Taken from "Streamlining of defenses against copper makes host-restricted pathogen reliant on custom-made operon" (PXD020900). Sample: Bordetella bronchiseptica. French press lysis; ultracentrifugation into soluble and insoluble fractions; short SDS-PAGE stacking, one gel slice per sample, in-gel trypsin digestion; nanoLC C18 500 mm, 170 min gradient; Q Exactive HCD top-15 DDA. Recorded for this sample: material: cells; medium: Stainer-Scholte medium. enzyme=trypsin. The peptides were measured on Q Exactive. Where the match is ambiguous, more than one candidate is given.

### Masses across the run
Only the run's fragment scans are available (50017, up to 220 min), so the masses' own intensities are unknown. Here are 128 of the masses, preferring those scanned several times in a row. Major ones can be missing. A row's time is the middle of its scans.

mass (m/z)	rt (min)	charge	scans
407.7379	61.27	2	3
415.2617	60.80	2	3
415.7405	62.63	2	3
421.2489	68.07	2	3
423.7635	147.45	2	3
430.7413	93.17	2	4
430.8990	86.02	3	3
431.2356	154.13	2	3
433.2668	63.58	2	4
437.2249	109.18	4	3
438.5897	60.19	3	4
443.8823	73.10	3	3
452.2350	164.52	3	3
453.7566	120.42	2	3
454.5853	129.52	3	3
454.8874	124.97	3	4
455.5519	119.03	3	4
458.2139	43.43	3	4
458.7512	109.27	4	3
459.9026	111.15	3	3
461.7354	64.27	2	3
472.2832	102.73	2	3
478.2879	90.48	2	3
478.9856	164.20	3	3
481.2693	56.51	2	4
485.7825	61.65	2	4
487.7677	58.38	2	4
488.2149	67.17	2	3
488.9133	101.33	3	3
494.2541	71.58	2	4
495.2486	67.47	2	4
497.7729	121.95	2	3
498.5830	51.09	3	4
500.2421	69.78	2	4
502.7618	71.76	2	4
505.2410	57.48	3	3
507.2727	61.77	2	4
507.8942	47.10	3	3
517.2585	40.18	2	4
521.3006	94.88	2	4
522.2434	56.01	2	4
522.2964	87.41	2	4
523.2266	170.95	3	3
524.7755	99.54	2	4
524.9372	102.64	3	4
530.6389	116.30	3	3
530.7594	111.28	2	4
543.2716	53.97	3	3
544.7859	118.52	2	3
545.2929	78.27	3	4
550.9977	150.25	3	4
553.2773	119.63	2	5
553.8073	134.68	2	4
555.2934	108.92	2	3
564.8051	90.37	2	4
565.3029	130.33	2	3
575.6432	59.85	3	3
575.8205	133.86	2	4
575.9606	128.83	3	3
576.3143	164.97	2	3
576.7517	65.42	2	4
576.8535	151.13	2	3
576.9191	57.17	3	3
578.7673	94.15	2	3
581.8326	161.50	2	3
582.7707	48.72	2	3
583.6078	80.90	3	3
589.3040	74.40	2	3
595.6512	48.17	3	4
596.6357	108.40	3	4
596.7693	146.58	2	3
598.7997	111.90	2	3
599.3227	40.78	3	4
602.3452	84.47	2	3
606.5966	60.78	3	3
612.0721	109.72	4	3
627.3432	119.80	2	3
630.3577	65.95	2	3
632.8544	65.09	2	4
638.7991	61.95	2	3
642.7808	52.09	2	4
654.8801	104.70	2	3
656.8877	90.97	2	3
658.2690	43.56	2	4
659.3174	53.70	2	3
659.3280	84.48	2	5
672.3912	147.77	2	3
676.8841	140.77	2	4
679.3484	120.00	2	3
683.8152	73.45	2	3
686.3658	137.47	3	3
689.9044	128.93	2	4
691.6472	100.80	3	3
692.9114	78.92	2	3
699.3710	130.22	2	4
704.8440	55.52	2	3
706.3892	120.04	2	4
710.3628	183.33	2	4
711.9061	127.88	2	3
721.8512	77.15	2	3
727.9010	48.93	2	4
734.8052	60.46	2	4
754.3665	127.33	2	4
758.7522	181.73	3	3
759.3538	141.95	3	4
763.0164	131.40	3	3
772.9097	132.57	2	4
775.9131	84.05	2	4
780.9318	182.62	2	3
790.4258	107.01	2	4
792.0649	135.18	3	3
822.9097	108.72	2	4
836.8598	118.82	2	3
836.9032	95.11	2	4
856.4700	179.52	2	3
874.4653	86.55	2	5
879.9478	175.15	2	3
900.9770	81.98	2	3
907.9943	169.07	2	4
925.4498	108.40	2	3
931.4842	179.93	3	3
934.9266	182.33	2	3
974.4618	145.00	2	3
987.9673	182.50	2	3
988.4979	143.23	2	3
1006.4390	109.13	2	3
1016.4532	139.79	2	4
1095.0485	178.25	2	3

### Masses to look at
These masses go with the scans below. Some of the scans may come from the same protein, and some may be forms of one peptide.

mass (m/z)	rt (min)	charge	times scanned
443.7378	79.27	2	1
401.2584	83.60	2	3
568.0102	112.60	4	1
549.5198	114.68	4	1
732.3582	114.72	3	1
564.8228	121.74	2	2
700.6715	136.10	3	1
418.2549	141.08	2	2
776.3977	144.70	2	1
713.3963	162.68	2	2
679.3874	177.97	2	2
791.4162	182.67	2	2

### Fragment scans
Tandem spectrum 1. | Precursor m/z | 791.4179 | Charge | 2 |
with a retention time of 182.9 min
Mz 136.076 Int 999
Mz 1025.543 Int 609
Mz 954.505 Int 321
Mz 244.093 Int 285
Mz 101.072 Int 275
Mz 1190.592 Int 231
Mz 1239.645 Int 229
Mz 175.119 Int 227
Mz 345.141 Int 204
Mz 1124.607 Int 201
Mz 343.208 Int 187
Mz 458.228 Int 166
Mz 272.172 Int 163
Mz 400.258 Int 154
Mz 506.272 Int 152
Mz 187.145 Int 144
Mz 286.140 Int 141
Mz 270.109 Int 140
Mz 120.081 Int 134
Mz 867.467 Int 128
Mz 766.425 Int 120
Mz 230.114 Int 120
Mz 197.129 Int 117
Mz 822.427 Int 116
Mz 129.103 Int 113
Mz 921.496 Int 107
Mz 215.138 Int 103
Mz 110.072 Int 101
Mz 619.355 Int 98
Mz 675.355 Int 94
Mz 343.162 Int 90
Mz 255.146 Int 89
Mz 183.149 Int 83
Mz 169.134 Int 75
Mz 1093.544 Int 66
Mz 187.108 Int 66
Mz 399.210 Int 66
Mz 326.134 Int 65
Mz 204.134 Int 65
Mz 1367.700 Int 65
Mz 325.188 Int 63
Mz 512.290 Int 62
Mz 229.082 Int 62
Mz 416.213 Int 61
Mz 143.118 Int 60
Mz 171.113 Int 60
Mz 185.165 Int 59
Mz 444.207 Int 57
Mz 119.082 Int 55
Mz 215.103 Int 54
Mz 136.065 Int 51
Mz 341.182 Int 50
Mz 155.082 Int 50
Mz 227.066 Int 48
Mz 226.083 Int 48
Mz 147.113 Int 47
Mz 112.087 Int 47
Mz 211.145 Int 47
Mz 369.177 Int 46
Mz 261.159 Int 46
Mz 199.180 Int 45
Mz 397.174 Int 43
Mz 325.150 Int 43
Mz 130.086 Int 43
Call: LTQDVASTFLYAPR
Conf.: 99%
Protein: N-acylglucosamine 2-epimerase (L490_2929, A0ABR4RCN5)
Peak identities:
mz,ion
136.076,immonium Y
1025.543,y_9
954.505,y_8
244.093,internal QD
101.072,immonium Q
1239.645,b_11
175.119,y_1
345.141,internal TQD
1124.607,y_10
343.208,y_3
458.228,b_4
272.172,y_2
506.272,y_4
187.145,a_2
286.140,internal DVA
120.081,immonium F
867.467,y_7
766.425,y_6
230.114,internal TQ
197.129,b_2-H2O
215.138,b_2
619.355,y_5
675.355,y_12-H2O++
343.162,internal QDV
255.146,y_2-NH3
187.108,internal DV-CO
1367.700,y_12
325.188,b_3-H2O
143.118,internal VA-CO
171.113,internal VA
444.207,internal TQDV
215.103,internal DV
112.087,immonium R-NH3
261.159,internal FL

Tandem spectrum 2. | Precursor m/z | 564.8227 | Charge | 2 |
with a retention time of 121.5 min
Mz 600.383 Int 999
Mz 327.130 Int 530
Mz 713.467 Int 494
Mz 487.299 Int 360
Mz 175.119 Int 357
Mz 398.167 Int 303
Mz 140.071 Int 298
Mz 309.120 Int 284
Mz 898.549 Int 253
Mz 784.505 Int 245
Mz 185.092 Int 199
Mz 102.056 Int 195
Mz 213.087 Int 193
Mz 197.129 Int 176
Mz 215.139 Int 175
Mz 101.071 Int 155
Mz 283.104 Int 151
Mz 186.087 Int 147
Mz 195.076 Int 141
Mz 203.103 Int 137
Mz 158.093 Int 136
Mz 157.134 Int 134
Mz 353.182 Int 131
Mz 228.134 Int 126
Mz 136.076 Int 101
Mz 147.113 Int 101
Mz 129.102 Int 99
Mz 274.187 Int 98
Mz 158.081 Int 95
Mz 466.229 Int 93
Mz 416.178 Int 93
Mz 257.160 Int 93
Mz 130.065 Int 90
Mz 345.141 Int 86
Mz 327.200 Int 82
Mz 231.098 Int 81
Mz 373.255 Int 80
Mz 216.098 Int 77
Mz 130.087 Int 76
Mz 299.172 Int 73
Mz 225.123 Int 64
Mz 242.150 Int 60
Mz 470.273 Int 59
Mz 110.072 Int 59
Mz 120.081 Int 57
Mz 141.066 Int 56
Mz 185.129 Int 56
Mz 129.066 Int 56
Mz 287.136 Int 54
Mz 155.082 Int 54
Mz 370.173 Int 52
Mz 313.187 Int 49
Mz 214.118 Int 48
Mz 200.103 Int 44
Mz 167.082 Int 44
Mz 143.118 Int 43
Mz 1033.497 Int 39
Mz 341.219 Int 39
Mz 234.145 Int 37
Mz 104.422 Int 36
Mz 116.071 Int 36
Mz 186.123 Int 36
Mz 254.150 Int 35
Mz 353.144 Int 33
Call: ETNAIINVVR
Conf.: 99%
Protein: Ribosome-binding ATPase YchF (ychF, A0A0H3LID4)
Peak identities:
mz,ion
600.383,y_5
327.130,b_3-H2O
713.467,y_6
487.299,y_4
175.119,y_1
398.167,b_4-H2O
898.549,y_8
784.505,y_7
102.056,a_1
213.087,b_2-H2O
186.087,internal NA
203.103,a_2
158.093,y_1-NH3
157.134,internal AI-CO
228.134,internal IN
274.187,y_2
416.178,b_4
257.160,y_2-NH3
345.141,b_3
231.098,b_2
373.255,y_3
216.098,internal TN
299.172,internal NAI
470.273,y_4-NH3
185.129,internal AI
287.136,internal TNA
313.187,internal NVV
214.118,internal NV
341.219,internal IIN
186.123,internal NV-CO

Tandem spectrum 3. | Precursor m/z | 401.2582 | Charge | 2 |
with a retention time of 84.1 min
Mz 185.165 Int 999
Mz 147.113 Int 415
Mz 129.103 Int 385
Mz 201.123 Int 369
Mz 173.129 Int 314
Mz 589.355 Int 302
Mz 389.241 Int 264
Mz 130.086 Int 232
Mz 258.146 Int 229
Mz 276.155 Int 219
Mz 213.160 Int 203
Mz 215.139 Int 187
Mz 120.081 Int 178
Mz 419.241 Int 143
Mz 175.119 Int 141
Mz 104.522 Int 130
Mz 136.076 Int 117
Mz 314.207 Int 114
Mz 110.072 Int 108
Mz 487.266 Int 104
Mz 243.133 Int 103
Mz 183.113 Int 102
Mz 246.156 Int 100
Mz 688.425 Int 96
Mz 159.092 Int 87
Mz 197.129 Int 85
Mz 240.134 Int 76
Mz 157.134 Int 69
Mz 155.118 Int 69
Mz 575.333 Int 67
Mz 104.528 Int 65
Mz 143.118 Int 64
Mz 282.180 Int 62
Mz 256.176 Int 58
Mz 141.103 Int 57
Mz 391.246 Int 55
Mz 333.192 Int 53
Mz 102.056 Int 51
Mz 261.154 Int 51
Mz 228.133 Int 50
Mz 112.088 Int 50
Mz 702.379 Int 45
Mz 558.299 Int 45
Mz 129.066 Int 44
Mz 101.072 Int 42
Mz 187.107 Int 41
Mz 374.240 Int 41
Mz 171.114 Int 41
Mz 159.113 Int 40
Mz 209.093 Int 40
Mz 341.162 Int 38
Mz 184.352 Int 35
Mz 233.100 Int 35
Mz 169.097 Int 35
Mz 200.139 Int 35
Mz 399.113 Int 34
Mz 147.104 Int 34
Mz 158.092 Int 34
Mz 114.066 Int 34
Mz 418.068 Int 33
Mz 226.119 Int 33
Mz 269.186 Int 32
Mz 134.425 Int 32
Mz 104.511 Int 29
Call: LVTVLEK
Conf.: 99%
Protein: Ribosome-binding ATPase YchF (ychF, A0A0H3LID4)
Peak identities:
mz,ion
185.165,a_2
147.113,y_1
129.103,y_1-H2O
201.123,internal VT
173.129,internal VT-CO
589.355,y_5
389.241,y_3
130.086,y_1-NH3
258.146,y_2-H2O
276.155,y_2
213.160,b_2
215.139,internal LE-CO
314.207,b_3
243.133,internal LE
183.113,internal VT-H2O
688.425,y_6
102.056,immonium E

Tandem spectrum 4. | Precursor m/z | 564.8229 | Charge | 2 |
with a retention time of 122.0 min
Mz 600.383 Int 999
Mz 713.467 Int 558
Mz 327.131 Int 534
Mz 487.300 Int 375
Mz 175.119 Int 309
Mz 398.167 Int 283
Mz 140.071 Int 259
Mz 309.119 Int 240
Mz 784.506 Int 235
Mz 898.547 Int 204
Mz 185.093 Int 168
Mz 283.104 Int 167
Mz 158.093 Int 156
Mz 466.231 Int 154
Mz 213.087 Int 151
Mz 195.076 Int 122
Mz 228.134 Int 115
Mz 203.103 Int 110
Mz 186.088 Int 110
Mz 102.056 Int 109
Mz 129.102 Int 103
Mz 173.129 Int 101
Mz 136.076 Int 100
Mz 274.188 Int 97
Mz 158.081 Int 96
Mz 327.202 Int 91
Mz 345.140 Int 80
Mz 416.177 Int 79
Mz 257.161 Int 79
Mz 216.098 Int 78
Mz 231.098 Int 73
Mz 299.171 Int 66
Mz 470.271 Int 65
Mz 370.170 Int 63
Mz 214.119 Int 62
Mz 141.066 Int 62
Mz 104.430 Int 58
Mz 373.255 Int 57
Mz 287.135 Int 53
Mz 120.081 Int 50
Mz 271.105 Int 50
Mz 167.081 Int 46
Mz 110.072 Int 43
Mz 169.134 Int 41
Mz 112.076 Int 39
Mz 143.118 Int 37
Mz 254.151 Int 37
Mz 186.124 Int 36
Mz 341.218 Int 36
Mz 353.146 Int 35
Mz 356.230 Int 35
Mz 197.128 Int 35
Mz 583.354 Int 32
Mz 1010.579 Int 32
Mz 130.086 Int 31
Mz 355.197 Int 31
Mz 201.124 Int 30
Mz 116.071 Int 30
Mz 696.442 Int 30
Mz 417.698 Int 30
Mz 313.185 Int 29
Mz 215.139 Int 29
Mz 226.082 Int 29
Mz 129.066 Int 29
The same precursor as scan 2. Shared peaks include that scan's y_1, y_2, y_3, y_4, y_5, y_6, y_7 and y_8.
Call: ETNAIINVVR
Conf.: 99%
Protein: Ribosome-binding ATPase YchF (ychF, A0A0H3LID4)
Peak identities:
mz,ion
600.383,y_5
713.467,y_6
327.131,b_3-H2O
487.300,y_4
175.119,y_1
398.167,b_4-H2O
784.506,y_7
898.547,y_8
158.093,y_1-NH3
213.087,b_2-H2O
228.134,internal IN
203.103,a_2
186.088,internal NA
102.056,a_1
274.188,y_2
327.202,internal INV
345.140,b_3
416.177,b_4
257.161,y_2-NH3
216.098,internal TN
231.098,b_2
299.171,internal NAI
470.271,y_4-NH3
214.119,internal NV
373.255,y_3
287.135,internal TNA
186.124,internal NV-CO
341.218,internal IIN
356.230,y_3-NH3
583.354,y_5-NH3
696.442,y_6-NH3
313.185,internal NVV

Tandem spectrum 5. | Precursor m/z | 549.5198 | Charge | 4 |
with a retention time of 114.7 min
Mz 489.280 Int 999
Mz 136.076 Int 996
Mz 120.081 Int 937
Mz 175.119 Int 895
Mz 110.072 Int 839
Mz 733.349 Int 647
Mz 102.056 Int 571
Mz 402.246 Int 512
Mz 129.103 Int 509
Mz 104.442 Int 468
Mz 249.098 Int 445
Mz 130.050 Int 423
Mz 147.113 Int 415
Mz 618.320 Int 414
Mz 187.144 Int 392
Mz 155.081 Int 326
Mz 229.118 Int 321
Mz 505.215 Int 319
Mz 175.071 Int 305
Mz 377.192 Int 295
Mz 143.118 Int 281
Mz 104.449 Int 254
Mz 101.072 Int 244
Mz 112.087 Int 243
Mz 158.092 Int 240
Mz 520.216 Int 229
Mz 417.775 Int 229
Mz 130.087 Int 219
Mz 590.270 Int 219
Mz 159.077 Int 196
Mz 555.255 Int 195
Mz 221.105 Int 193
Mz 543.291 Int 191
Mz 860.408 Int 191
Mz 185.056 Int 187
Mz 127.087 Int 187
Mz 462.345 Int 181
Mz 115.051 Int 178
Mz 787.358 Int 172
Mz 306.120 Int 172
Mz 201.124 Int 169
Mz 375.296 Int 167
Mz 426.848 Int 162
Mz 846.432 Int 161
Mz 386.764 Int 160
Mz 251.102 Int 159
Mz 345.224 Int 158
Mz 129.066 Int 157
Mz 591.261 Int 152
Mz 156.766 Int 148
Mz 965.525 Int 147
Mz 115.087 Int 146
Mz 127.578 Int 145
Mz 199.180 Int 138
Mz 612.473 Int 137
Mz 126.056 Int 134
Call: (pyro)-QHGVDAHSHGVAAVLDESGAVR
Conf.: 99%
Protein: N-acylglucosamine 2-epimerase (L490_2929, A0ABR4RCN5)
Peak identities:
mz,ion
489.280,y_5
175.119,y_1
110.072,immonium H
733.349,y_7
102.056,immonium E
402.246,y_4
249.098,b_2
618.320,y_6
505.215,b_10++
101.072,immonium Q
112.087,immonium R-NH3
158.092,y_1-NH3
520.216,b_5
590.270,b_12++
221.105,a_2
306.120,b_3
846.432,y_8
345.224,y_3

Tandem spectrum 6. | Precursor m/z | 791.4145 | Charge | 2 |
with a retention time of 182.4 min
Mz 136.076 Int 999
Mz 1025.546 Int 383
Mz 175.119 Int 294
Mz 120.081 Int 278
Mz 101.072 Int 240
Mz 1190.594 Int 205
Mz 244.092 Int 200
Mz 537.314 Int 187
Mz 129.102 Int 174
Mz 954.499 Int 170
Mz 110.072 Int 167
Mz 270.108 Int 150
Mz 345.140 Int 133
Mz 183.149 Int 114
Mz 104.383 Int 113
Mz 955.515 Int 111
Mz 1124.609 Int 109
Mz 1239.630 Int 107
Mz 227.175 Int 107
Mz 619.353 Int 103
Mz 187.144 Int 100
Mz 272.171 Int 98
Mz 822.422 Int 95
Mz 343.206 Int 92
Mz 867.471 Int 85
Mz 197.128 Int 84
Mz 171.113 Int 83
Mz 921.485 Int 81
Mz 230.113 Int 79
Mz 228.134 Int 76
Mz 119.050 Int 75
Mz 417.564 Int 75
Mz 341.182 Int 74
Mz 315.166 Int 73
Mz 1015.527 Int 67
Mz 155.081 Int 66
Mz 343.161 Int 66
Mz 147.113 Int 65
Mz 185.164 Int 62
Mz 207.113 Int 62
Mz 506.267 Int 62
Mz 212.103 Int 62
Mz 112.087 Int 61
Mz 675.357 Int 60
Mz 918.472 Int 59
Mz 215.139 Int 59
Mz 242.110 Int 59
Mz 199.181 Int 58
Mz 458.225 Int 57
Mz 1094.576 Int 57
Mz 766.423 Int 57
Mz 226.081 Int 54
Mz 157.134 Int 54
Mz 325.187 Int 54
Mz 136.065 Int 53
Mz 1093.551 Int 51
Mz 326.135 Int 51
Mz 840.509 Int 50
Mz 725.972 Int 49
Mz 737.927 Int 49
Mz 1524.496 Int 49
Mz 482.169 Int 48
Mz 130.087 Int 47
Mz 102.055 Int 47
The same precursor as scan 1. Recurring here: scan 1's y_3, y_4, y_5, y_6, y_7, y_8, y_9 and y_10.
Call: LTQDVASTFLYAPR
Conf.: 99%
Protein: N-acylglucosamine 2-epimerase (L490_2929, A0ABR4RCN5)
Peak identities:
mz,ion
136.076,immonium Y
1025.546,y_9
175.119,y_1
120.081,immonium F
101.072,immonium Q
244.092,internal QD
954.499,y_8
345.140,internal TQD
1124.609,y_10
1239.630,b_11
619.353,y_5
187.144,a_2
272.171,y_2
343.206,y_3
867.471,y_7
197.128,b_2-H2O
171.113,internal VA
230.113,internal TQ
343.161,internal QDV
506.267,y_4
212.103,internal TQ-H2O
112.087,immonium R-NH3
675.357,y_12-H2O++
215.139,b_2
458.225,b_4
766.423,y_6
325.187,b_3-H2O

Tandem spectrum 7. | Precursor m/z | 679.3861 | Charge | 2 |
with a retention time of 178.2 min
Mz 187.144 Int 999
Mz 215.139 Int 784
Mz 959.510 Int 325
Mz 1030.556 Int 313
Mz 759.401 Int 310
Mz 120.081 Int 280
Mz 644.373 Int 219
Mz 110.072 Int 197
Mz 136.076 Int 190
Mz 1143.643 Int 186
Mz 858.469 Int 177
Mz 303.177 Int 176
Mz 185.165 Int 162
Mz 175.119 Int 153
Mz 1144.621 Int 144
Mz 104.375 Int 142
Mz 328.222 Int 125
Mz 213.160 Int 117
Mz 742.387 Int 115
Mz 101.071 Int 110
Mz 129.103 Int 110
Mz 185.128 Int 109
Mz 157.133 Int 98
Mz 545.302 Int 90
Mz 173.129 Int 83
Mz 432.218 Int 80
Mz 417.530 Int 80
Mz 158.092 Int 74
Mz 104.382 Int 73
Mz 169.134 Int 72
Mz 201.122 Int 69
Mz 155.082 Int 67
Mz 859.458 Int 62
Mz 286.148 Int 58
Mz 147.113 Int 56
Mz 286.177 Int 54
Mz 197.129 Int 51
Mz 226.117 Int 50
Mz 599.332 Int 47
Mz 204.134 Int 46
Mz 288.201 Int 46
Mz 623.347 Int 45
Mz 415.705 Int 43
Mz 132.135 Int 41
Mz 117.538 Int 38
Call: TLLATVDVIEQR
Conf.: 99%
Protein: N-acylglucosamine 2-epimerase (L490_2929, A0ABR4RCN5)
Peak identities:
mz,ion
187.144,a_2
215.139,b_2
959.510,y_8
1030.556,y_9
759.401,y_6
644.373,y_5
1143.643,y_10
858.469,y_7
303.177,y_2
185.165,internal VI-CO
175.119,y_1
328.222,b_3
213.160,internal VI
101.071,immonium Q
185.128,internal LA
157.133,internal LA-CO
545.302,y_4
173.129,internal TV-CO
432.218,y_3
158.092,y_1-NH3
201.122,internal TV
286.148,y_2-NH3
286.177,internal LAT
197.129,b_2-H2O

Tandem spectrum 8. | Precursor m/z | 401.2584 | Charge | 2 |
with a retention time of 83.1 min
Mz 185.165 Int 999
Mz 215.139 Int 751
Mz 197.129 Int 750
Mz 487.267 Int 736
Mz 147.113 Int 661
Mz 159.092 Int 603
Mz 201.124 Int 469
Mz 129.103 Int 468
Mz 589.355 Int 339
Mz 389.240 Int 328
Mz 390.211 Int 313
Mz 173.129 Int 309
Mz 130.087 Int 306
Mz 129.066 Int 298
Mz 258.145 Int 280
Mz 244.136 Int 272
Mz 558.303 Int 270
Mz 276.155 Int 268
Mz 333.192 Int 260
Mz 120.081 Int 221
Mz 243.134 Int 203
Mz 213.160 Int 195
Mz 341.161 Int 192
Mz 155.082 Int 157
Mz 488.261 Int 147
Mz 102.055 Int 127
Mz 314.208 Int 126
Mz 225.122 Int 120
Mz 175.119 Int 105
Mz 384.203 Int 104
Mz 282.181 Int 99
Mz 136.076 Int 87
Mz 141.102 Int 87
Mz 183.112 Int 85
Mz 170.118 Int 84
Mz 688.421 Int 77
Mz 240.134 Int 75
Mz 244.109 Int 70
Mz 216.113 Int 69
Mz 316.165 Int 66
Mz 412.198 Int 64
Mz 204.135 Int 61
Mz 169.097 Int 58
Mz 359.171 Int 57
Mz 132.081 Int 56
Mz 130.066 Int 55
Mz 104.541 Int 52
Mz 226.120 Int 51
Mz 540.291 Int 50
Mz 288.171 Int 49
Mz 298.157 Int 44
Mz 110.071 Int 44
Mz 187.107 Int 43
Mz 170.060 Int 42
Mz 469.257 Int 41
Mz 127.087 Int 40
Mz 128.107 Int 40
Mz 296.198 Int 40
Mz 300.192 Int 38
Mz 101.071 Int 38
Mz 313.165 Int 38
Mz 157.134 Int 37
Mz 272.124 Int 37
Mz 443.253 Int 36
Same precursor as scan 3. Recurring here: scan 3's b_2, b_3, y_1, y_2, y_3, y_5 and y_6.
Call: LVTVLEK
Conf.: 99%
Protein: Ribosome-binding ATPase YchF (ychF, A0A0H3LID4)
Peak identities:
mz,ion
185.165,a_2
147.113,y_1
129.103,y_1-H2O
589.355,y_5
389.240,y_3
130.087,y_1-NH3
258.145,y_2-H2O
276.155,y_2
213.160,b_2
102.055,immonium E
314.208,b_3
282.181,internal VTV-H2O
688.421,y_6
296.198,b_3-H2O
300.192,internal VTV
443.253,internal TVLE

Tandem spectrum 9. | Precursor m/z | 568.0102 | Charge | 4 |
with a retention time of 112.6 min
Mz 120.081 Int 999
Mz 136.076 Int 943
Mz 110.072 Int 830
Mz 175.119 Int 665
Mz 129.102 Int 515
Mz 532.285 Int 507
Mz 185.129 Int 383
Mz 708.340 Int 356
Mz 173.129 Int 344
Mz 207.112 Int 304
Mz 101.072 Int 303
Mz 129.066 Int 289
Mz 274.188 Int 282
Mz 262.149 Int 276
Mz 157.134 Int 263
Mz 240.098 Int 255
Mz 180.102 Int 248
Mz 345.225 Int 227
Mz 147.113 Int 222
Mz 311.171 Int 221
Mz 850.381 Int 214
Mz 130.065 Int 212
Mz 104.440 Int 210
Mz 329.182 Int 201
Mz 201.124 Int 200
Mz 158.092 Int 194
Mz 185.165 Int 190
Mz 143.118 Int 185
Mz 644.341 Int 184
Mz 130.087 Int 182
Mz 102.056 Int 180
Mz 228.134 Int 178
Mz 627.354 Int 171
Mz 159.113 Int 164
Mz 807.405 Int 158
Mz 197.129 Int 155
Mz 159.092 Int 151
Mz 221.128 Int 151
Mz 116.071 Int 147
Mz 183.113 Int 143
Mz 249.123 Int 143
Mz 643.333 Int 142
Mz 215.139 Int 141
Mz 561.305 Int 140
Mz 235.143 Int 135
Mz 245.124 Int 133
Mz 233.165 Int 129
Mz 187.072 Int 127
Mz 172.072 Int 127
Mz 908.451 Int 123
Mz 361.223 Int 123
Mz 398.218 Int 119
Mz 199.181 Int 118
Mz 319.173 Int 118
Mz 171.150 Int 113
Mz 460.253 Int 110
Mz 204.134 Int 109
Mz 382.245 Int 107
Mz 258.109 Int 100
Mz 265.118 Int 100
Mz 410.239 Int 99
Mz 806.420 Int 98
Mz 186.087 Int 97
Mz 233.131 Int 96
Call: FLHQDGWHEC(cam)LDAQGNVSR
Conf.: 70%
Protein: N-acylglucosamine 2-epimerase (L490_2929, A0ABR4RCN5), if the peptide is right
Peak identities:
mz,ion
120.081,immonium F
110.072,immonium H
175.119,y_1
532.285,y_5
101.072,immonium Q
262.149,y_2
158.092,y_1-NH3
102.056,immonium E
159.092,immonium W
245.124,y_2-NH3
233.165,a_2
361.223,y_3
398.218,b_3

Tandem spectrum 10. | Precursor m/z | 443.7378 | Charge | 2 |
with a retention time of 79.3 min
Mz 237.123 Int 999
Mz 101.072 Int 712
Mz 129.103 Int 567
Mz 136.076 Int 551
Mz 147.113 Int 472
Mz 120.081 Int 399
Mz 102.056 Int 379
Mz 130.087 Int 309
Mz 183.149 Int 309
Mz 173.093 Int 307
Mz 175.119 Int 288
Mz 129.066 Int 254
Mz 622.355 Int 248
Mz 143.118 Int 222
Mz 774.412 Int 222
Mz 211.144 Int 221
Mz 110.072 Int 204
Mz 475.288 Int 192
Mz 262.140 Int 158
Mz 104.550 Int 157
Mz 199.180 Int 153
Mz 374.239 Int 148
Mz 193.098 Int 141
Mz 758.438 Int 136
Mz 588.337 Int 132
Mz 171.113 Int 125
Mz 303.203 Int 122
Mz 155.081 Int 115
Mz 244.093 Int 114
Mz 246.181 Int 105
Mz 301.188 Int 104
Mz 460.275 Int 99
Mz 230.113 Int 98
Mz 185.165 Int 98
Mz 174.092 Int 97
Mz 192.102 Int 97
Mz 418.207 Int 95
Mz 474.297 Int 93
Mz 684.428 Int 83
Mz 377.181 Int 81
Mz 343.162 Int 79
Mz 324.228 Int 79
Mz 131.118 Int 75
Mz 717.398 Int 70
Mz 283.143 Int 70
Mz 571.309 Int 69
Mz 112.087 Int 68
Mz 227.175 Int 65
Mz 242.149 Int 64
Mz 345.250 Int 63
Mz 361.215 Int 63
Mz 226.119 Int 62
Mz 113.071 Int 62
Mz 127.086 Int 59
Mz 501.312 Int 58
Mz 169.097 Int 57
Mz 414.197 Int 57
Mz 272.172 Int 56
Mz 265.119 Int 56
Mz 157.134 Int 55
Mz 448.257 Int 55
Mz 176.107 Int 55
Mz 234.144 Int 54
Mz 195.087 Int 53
Call: TYFTAGVK
Conf.: 99%
Protein: Ribosome-binding ATPase YchF (ychF, A0A0H3LID4)
Peak identities:
mz,ion
237.123,a_2
129.103,y_1-H2O
136.076,immonium Y
147.113,y_1
120.081,immonium F
130.087,y_1-NH3
622.355,y_6
475.288,y_5
374.239,y_4
303.203,y_3
246.181,y_2
230.113,internal TAG
377.181,internal FTAG
265.119,b_2

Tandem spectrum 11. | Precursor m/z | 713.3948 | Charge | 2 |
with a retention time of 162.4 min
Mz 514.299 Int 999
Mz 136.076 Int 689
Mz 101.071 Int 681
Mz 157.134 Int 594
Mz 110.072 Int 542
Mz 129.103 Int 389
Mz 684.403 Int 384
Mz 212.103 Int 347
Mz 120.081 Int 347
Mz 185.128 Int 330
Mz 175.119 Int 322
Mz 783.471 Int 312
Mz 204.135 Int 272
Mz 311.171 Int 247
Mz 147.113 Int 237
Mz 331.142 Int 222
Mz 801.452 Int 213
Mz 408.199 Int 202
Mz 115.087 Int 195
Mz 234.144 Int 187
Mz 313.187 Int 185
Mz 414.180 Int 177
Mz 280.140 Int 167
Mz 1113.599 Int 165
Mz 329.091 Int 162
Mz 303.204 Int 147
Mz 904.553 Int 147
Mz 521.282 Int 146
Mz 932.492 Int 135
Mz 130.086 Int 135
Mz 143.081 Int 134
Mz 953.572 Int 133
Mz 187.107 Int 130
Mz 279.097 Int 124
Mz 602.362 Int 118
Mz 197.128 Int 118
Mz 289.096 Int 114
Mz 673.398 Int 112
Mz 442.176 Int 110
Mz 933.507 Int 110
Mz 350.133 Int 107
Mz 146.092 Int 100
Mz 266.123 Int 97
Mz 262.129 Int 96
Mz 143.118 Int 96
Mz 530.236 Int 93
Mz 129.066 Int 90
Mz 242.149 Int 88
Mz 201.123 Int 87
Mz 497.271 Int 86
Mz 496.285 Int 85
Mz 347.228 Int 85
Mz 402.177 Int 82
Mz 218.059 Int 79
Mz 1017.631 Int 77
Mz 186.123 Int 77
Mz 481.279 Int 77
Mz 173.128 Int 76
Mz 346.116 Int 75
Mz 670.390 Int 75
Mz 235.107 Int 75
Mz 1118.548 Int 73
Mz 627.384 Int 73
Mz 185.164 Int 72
Call: ALQC(cam)GIVGLPNVGK
Conf.: 99%
Protein: Ribosome-binding ATPase YchF (ychF, A0A0H3LID4)
Peak identities:
mz,ion
514.299,y_5
101.071,immonium Q
157.134,a_2
129.103,y_1-H2O
684.403,y_7
185.128,b_2
783.471,y_8
204.135,y_2
311.171,internal PNV
147.113,y_1
331.142,internal C(cam)GI
313.187,b_3
1113.599,y_11
303.204,y_3
130.086,y_1-NH3
953.572,y_10
187.107,y_2-NH3
530.236,b_5
497.271,y_5-NH3
402.177,internal LQC(cam)
186.123,y_2-H2O
346.116,internal QC(cam)G
627.384,y_6

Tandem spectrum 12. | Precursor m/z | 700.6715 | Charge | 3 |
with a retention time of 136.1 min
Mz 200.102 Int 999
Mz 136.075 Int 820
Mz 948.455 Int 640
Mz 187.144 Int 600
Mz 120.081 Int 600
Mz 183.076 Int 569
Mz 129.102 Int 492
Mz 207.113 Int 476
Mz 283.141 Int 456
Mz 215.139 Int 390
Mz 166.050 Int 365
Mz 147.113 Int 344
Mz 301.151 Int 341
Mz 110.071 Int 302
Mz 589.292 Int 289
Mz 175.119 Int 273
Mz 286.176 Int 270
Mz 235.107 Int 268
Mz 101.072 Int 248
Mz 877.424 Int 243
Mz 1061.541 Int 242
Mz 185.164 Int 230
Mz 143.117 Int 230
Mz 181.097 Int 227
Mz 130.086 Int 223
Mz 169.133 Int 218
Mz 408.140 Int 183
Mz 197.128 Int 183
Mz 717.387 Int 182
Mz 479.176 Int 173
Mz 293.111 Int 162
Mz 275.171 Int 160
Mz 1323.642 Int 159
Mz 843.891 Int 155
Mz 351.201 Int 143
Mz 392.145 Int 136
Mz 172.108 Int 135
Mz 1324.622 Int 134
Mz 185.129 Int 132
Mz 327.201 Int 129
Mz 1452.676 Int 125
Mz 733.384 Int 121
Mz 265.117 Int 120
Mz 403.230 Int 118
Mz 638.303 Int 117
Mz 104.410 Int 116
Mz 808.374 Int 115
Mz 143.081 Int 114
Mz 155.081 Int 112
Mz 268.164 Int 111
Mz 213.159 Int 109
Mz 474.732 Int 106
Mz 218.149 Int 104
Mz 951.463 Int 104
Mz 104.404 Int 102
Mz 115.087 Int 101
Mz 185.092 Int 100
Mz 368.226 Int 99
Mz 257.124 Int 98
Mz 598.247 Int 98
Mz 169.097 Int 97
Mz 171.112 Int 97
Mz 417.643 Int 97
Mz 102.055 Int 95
Call: AQTIAYEDFIAC(cam)KGEQGAK
Conf.: 99%
Protein: Ribosome-binding ATPase YchF (ychF, A0A0H3LID4)
Peak identities:
mz,ion
200.102,b_2
136.075,immonium Y
948.455,y_9
187.144,internal TI-CO
120.081,immonium F
183.076,b_2-NH3
129.102,y_1-H2O
207.113,internal AY-CO
283.141,b_3-H2O
215.139,internal TI
147.113,y_1
301.151,b_3
589.292,y_6
286.176,internal TIA
235.107,internal AY
101.072,immonium Q
877.424,y_8
1061.541,y_10
130.086,y_1-NH3
408.140,internal YED
197.128,internal TI-H2O
717.387,y_7
479.176,internal AYED
293.111,internal YE
275.171,y_3
1323.642,y_12
843.891,y_15++
392.145,internal EDF
172.108,a_2
185.129,internal IA
1452.676,y_13
265.117,internal YE-CO
403.230,y_4
808.374,y_14++
268.164,internal TIA-H2O
474.732,y_9++
218.149,y_2
257.124,internal QGA
102.055,immonium E

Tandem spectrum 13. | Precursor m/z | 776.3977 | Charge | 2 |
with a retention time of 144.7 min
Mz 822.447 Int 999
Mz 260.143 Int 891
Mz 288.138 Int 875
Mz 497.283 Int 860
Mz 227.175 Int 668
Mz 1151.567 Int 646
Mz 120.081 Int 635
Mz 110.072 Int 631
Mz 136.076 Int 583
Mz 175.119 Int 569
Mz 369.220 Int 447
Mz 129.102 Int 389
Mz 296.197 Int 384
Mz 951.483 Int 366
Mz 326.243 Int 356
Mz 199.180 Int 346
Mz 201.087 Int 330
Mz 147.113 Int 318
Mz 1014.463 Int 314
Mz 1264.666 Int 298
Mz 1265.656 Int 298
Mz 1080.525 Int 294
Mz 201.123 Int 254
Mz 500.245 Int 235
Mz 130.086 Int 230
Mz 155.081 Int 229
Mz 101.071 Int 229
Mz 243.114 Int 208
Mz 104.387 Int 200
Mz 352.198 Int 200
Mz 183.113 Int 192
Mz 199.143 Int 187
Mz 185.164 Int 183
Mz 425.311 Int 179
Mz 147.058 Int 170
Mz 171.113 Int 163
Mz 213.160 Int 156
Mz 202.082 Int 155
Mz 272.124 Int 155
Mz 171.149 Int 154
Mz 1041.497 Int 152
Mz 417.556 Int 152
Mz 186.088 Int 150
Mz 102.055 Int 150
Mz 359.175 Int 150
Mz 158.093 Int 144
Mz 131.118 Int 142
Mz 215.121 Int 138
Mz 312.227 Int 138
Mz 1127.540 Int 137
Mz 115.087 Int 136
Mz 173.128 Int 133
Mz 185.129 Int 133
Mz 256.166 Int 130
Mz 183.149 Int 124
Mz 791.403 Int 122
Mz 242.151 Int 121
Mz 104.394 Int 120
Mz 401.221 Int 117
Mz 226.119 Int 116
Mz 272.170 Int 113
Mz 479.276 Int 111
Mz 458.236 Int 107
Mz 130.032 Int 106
Call: LC(pam)IAEEPLDQPPR
Conf.: 70%
Protein: N-acylglucosamine 2-epimerase (L490_2929, A0ABR4RCN5), if the peptide is right
Peak identities:
mz,ion
822.447,y_7
260.143,a_2
288.138,b_2
497.283,y_4
1151.567,y_10
175.119,y_1
369.220,y_3
951.483,y_8
1264.666,y_11
1080.525,y_9
101.071,immonium Q
352.198,y_3-NH3
102.055,immonium E
359.175,internal C(pam)IA
158.093,y_1-NH3
401.221,b_3
272.170,y_2
479.276,y_4-H2O

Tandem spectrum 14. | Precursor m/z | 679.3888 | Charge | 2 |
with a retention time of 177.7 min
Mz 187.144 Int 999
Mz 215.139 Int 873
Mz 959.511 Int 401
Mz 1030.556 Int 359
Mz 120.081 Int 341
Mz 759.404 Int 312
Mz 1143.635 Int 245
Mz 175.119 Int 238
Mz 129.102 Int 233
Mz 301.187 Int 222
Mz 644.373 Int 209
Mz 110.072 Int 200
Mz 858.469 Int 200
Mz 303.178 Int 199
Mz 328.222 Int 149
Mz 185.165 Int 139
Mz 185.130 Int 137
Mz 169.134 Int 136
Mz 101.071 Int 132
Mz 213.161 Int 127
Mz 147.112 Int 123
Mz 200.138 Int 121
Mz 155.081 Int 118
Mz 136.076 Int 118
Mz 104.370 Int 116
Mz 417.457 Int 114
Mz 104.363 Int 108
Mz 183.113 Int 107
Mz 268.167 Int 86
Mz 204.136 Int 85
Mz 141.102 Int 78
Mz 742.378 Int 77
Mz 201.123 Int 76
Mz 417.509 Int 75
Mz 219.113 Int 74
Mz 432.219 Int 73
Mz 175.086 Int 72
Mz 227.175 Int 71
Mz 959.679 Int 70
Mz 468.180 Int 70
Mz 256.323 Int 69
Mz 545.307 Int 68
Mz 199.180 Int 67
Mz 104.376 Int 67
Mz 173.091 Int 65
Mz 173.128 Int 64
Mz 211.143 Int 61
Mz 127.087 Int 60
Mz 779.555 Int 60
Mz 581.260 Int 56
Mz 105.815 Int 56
The same precursor as scan 7. Shared peaks include that scan's y_3, y_4, y_5, y_6, y_7, y_8, y_9 and y_10.
Call: TLLATVDVIEQR
Conf.: 99%
Protein: N-acylglucosamine 2-epimerase (L490_2929, A0ABR4RCN5)
Peak identities:
mz,ion
187.144,a_2
215.139,b_2
959.511,y_8
1030.556,y_9
759.404,y_6
1143.635,y_10
175.119,y_1
644.373,y_5
858.469,y_7
303.178,y_2
328.222,b_3
185.165,internal VI-CO
185.130,internal LA
101.071,immonium Q
213.161,internal VI
155.081,internal AT-H2O
183.113,internal TV-H2O
742.378,y_6-NH3
201.123,internal TV
432.219,y_3
227.175,internal LL
545.307,y_4
199.180,internal LL-CO
173.091,internal AT
173.128,internal TV-CO

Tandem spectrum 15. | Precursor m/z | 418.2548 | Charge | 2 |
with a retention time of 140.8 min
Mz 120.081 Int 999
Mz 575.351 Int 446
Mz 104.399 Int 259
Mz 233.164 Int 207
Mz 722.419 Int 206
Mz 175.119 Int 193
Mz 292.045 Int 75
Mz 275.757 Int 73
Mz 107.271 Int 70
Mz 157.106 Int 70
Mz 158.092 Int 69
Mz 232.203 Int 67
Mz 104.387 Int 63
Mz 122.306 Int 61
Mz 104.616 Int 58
Call: LFSSLLR
Conf.: 85%
Protein: N-acylglucosamine 2-epimerase (L490_2929, A0ABR4RCN5)
Peak identities:
mz,ion
120.081,immonium F
575.351,y_5
233.164,a_2
722.419,y_6
175.119,y_1
158.092,y_1-NH3

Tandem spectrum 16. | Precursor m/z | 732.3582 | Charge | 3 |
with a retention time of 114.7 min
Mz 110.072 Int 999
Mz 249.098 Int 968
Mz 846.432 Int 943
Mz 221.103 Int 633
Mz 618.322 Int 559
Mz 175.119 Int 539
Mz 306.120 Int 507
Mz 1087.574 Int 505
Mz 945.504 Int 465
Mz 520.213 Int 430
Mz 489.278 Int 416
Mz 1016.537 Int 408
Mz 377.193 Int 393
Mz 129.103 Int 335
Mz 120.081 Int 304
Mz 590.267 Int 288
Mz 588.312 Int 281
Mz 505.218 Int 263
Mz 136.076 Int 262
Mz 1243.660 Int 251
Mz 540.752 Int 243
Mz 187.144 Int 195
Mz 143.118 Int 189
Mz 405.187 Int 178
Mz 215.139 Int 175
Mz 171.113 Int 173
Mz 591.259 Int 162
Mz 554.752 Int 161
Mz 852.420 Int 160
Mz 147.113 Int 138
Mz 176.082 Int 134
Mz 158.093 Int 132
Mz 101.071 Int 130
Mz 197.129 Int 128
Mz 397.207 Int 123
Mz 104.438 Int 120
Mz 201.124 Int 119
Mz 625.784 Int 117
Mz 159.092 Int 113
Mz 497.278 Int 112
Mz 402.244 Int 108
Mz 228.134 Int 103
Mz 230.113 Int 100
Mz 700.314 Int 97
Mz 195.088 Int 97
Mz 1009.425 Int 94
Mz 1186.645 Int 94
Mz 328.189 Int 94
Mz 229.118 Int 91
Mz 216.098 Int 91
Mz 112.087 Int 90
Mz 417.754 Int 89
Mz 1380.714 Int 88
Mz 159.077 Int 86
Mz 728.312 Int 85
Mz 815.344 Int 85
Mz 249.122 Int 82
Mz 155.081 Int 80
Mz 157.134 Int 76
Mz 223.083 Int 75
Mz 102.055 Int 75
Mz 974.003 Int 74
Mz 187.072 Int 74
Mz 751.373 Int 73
Same neutral mass as scan 5, in a different charge state and at about the same time. Recurring here: scan 5's b_5, b_10++, b_12++, y_1, y_4, y_5, y_6 and y_8.
Call: (pyro)-QHGVDAHSHGVAAVLDESGAVR
Conf.: 99%
Protein: N-acylglucosamine 2-epimerase (L490_2929, A0ABR4RCN5)
Peak identities:
mz,ion
110.072,immonium H
249.098,b_2
846.432,y_8
221.103,a_2
618.322,y_6
175.119,y_1
306.120,b_3
1087.574,y_11
945.504,y_9
520.213,b_5
489.278,y_5
1016.537,y_10
377.193,a_4
590.267,b_12++
505.218,b_10++
1243.660,y_13
143.118,internal VA-CO
405.187,b_4
171.113,internal VA
591.259,b_6
554.752,b_11++
158.093,y_1-NH3
101.071,immonium Q
201.124,internal LD-CO
625.784,b_13++
402.244,y_4
228.134,internal GVA
700.314,a_7
195.088,internal HG
1009.425,b_10
1186.645,y_12
328.189,internal VLD
229.118,internal LD
216.098,internal SGA
112.087,immonium R-NH3
1380.714,y_14
159.077,internal DA-CO
728.312,b_7
815.344,b_8
102.055,immonium E
974.003,y_20++
187.072,internal DA

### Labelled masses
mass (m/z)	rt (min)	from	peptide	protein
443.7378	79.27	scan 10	TYFTAGVK	ychF
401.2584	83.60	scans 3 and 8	LVTVLEK	ychF
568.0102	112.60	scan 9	FLHQDGWHEC(cam)LDAQGNVSR (uncertain)	N-acylglucosamine 2-epimerase (A0ABR4RCN5), if the peptide is right
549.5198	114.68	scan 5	(pyro)-QHGVDAHSHGVAAVLDESGAVR	N-acylglucosamine 2-epimerase (A0ABR4RCN5)
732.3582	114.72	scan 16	(pyro)-QHGVDAHSHGVAAVLDESGAVR	N-acylglucosamine 2-epimerase (A0ABR4RCN5)
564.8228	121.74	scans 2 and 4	ETNAIINVVR	ychF
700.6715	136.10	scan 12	AQTIAYEDFIAC(cam)KGEQGAK	ychF
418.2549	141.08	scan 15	LFSSLLR	N-acylglucosamine 2-epimerase (A0ABR4RCN5)
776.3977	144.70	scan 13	LC(pam)IAEEPLDQPPR (uncertain)	N-acylglucosamine 2-epimerase (A0ABR4RCN5), if the peptide is right
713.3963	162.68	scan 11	ALQC(cam)GIVGLPNVGK	ychF
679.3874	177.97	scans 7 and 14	TLLATVDVIEQR	N-acylglucosamine 2-epimerase (A0ABR4RCN5)
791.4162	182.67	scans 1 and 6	LTQDVASTFLYAPR	N-acylglucosamine 2-epimerase (A0ABR4RCN5)

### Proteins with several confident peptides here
- Scans 1, 5, 6, 7, 14, 15 and 16: 4 peptides of N-acylglucosamine 2-epimerase (L490_2929, A0ABR4RCN5). These scans cover residues 133-139, 191-202, 256-269 and 320-341 of its 421 residues. Scans 9 and 13 may belong here too.
- Scans 2, 3, 4, 8, 10, 11 and 12: 5 peptides of Ribosome-binding ATPase YchF (ychF, A0A0H3LID4). These scans cover residues 2-15, 96-105, 161-167, 281-288 and 319-337 of its 363 residues.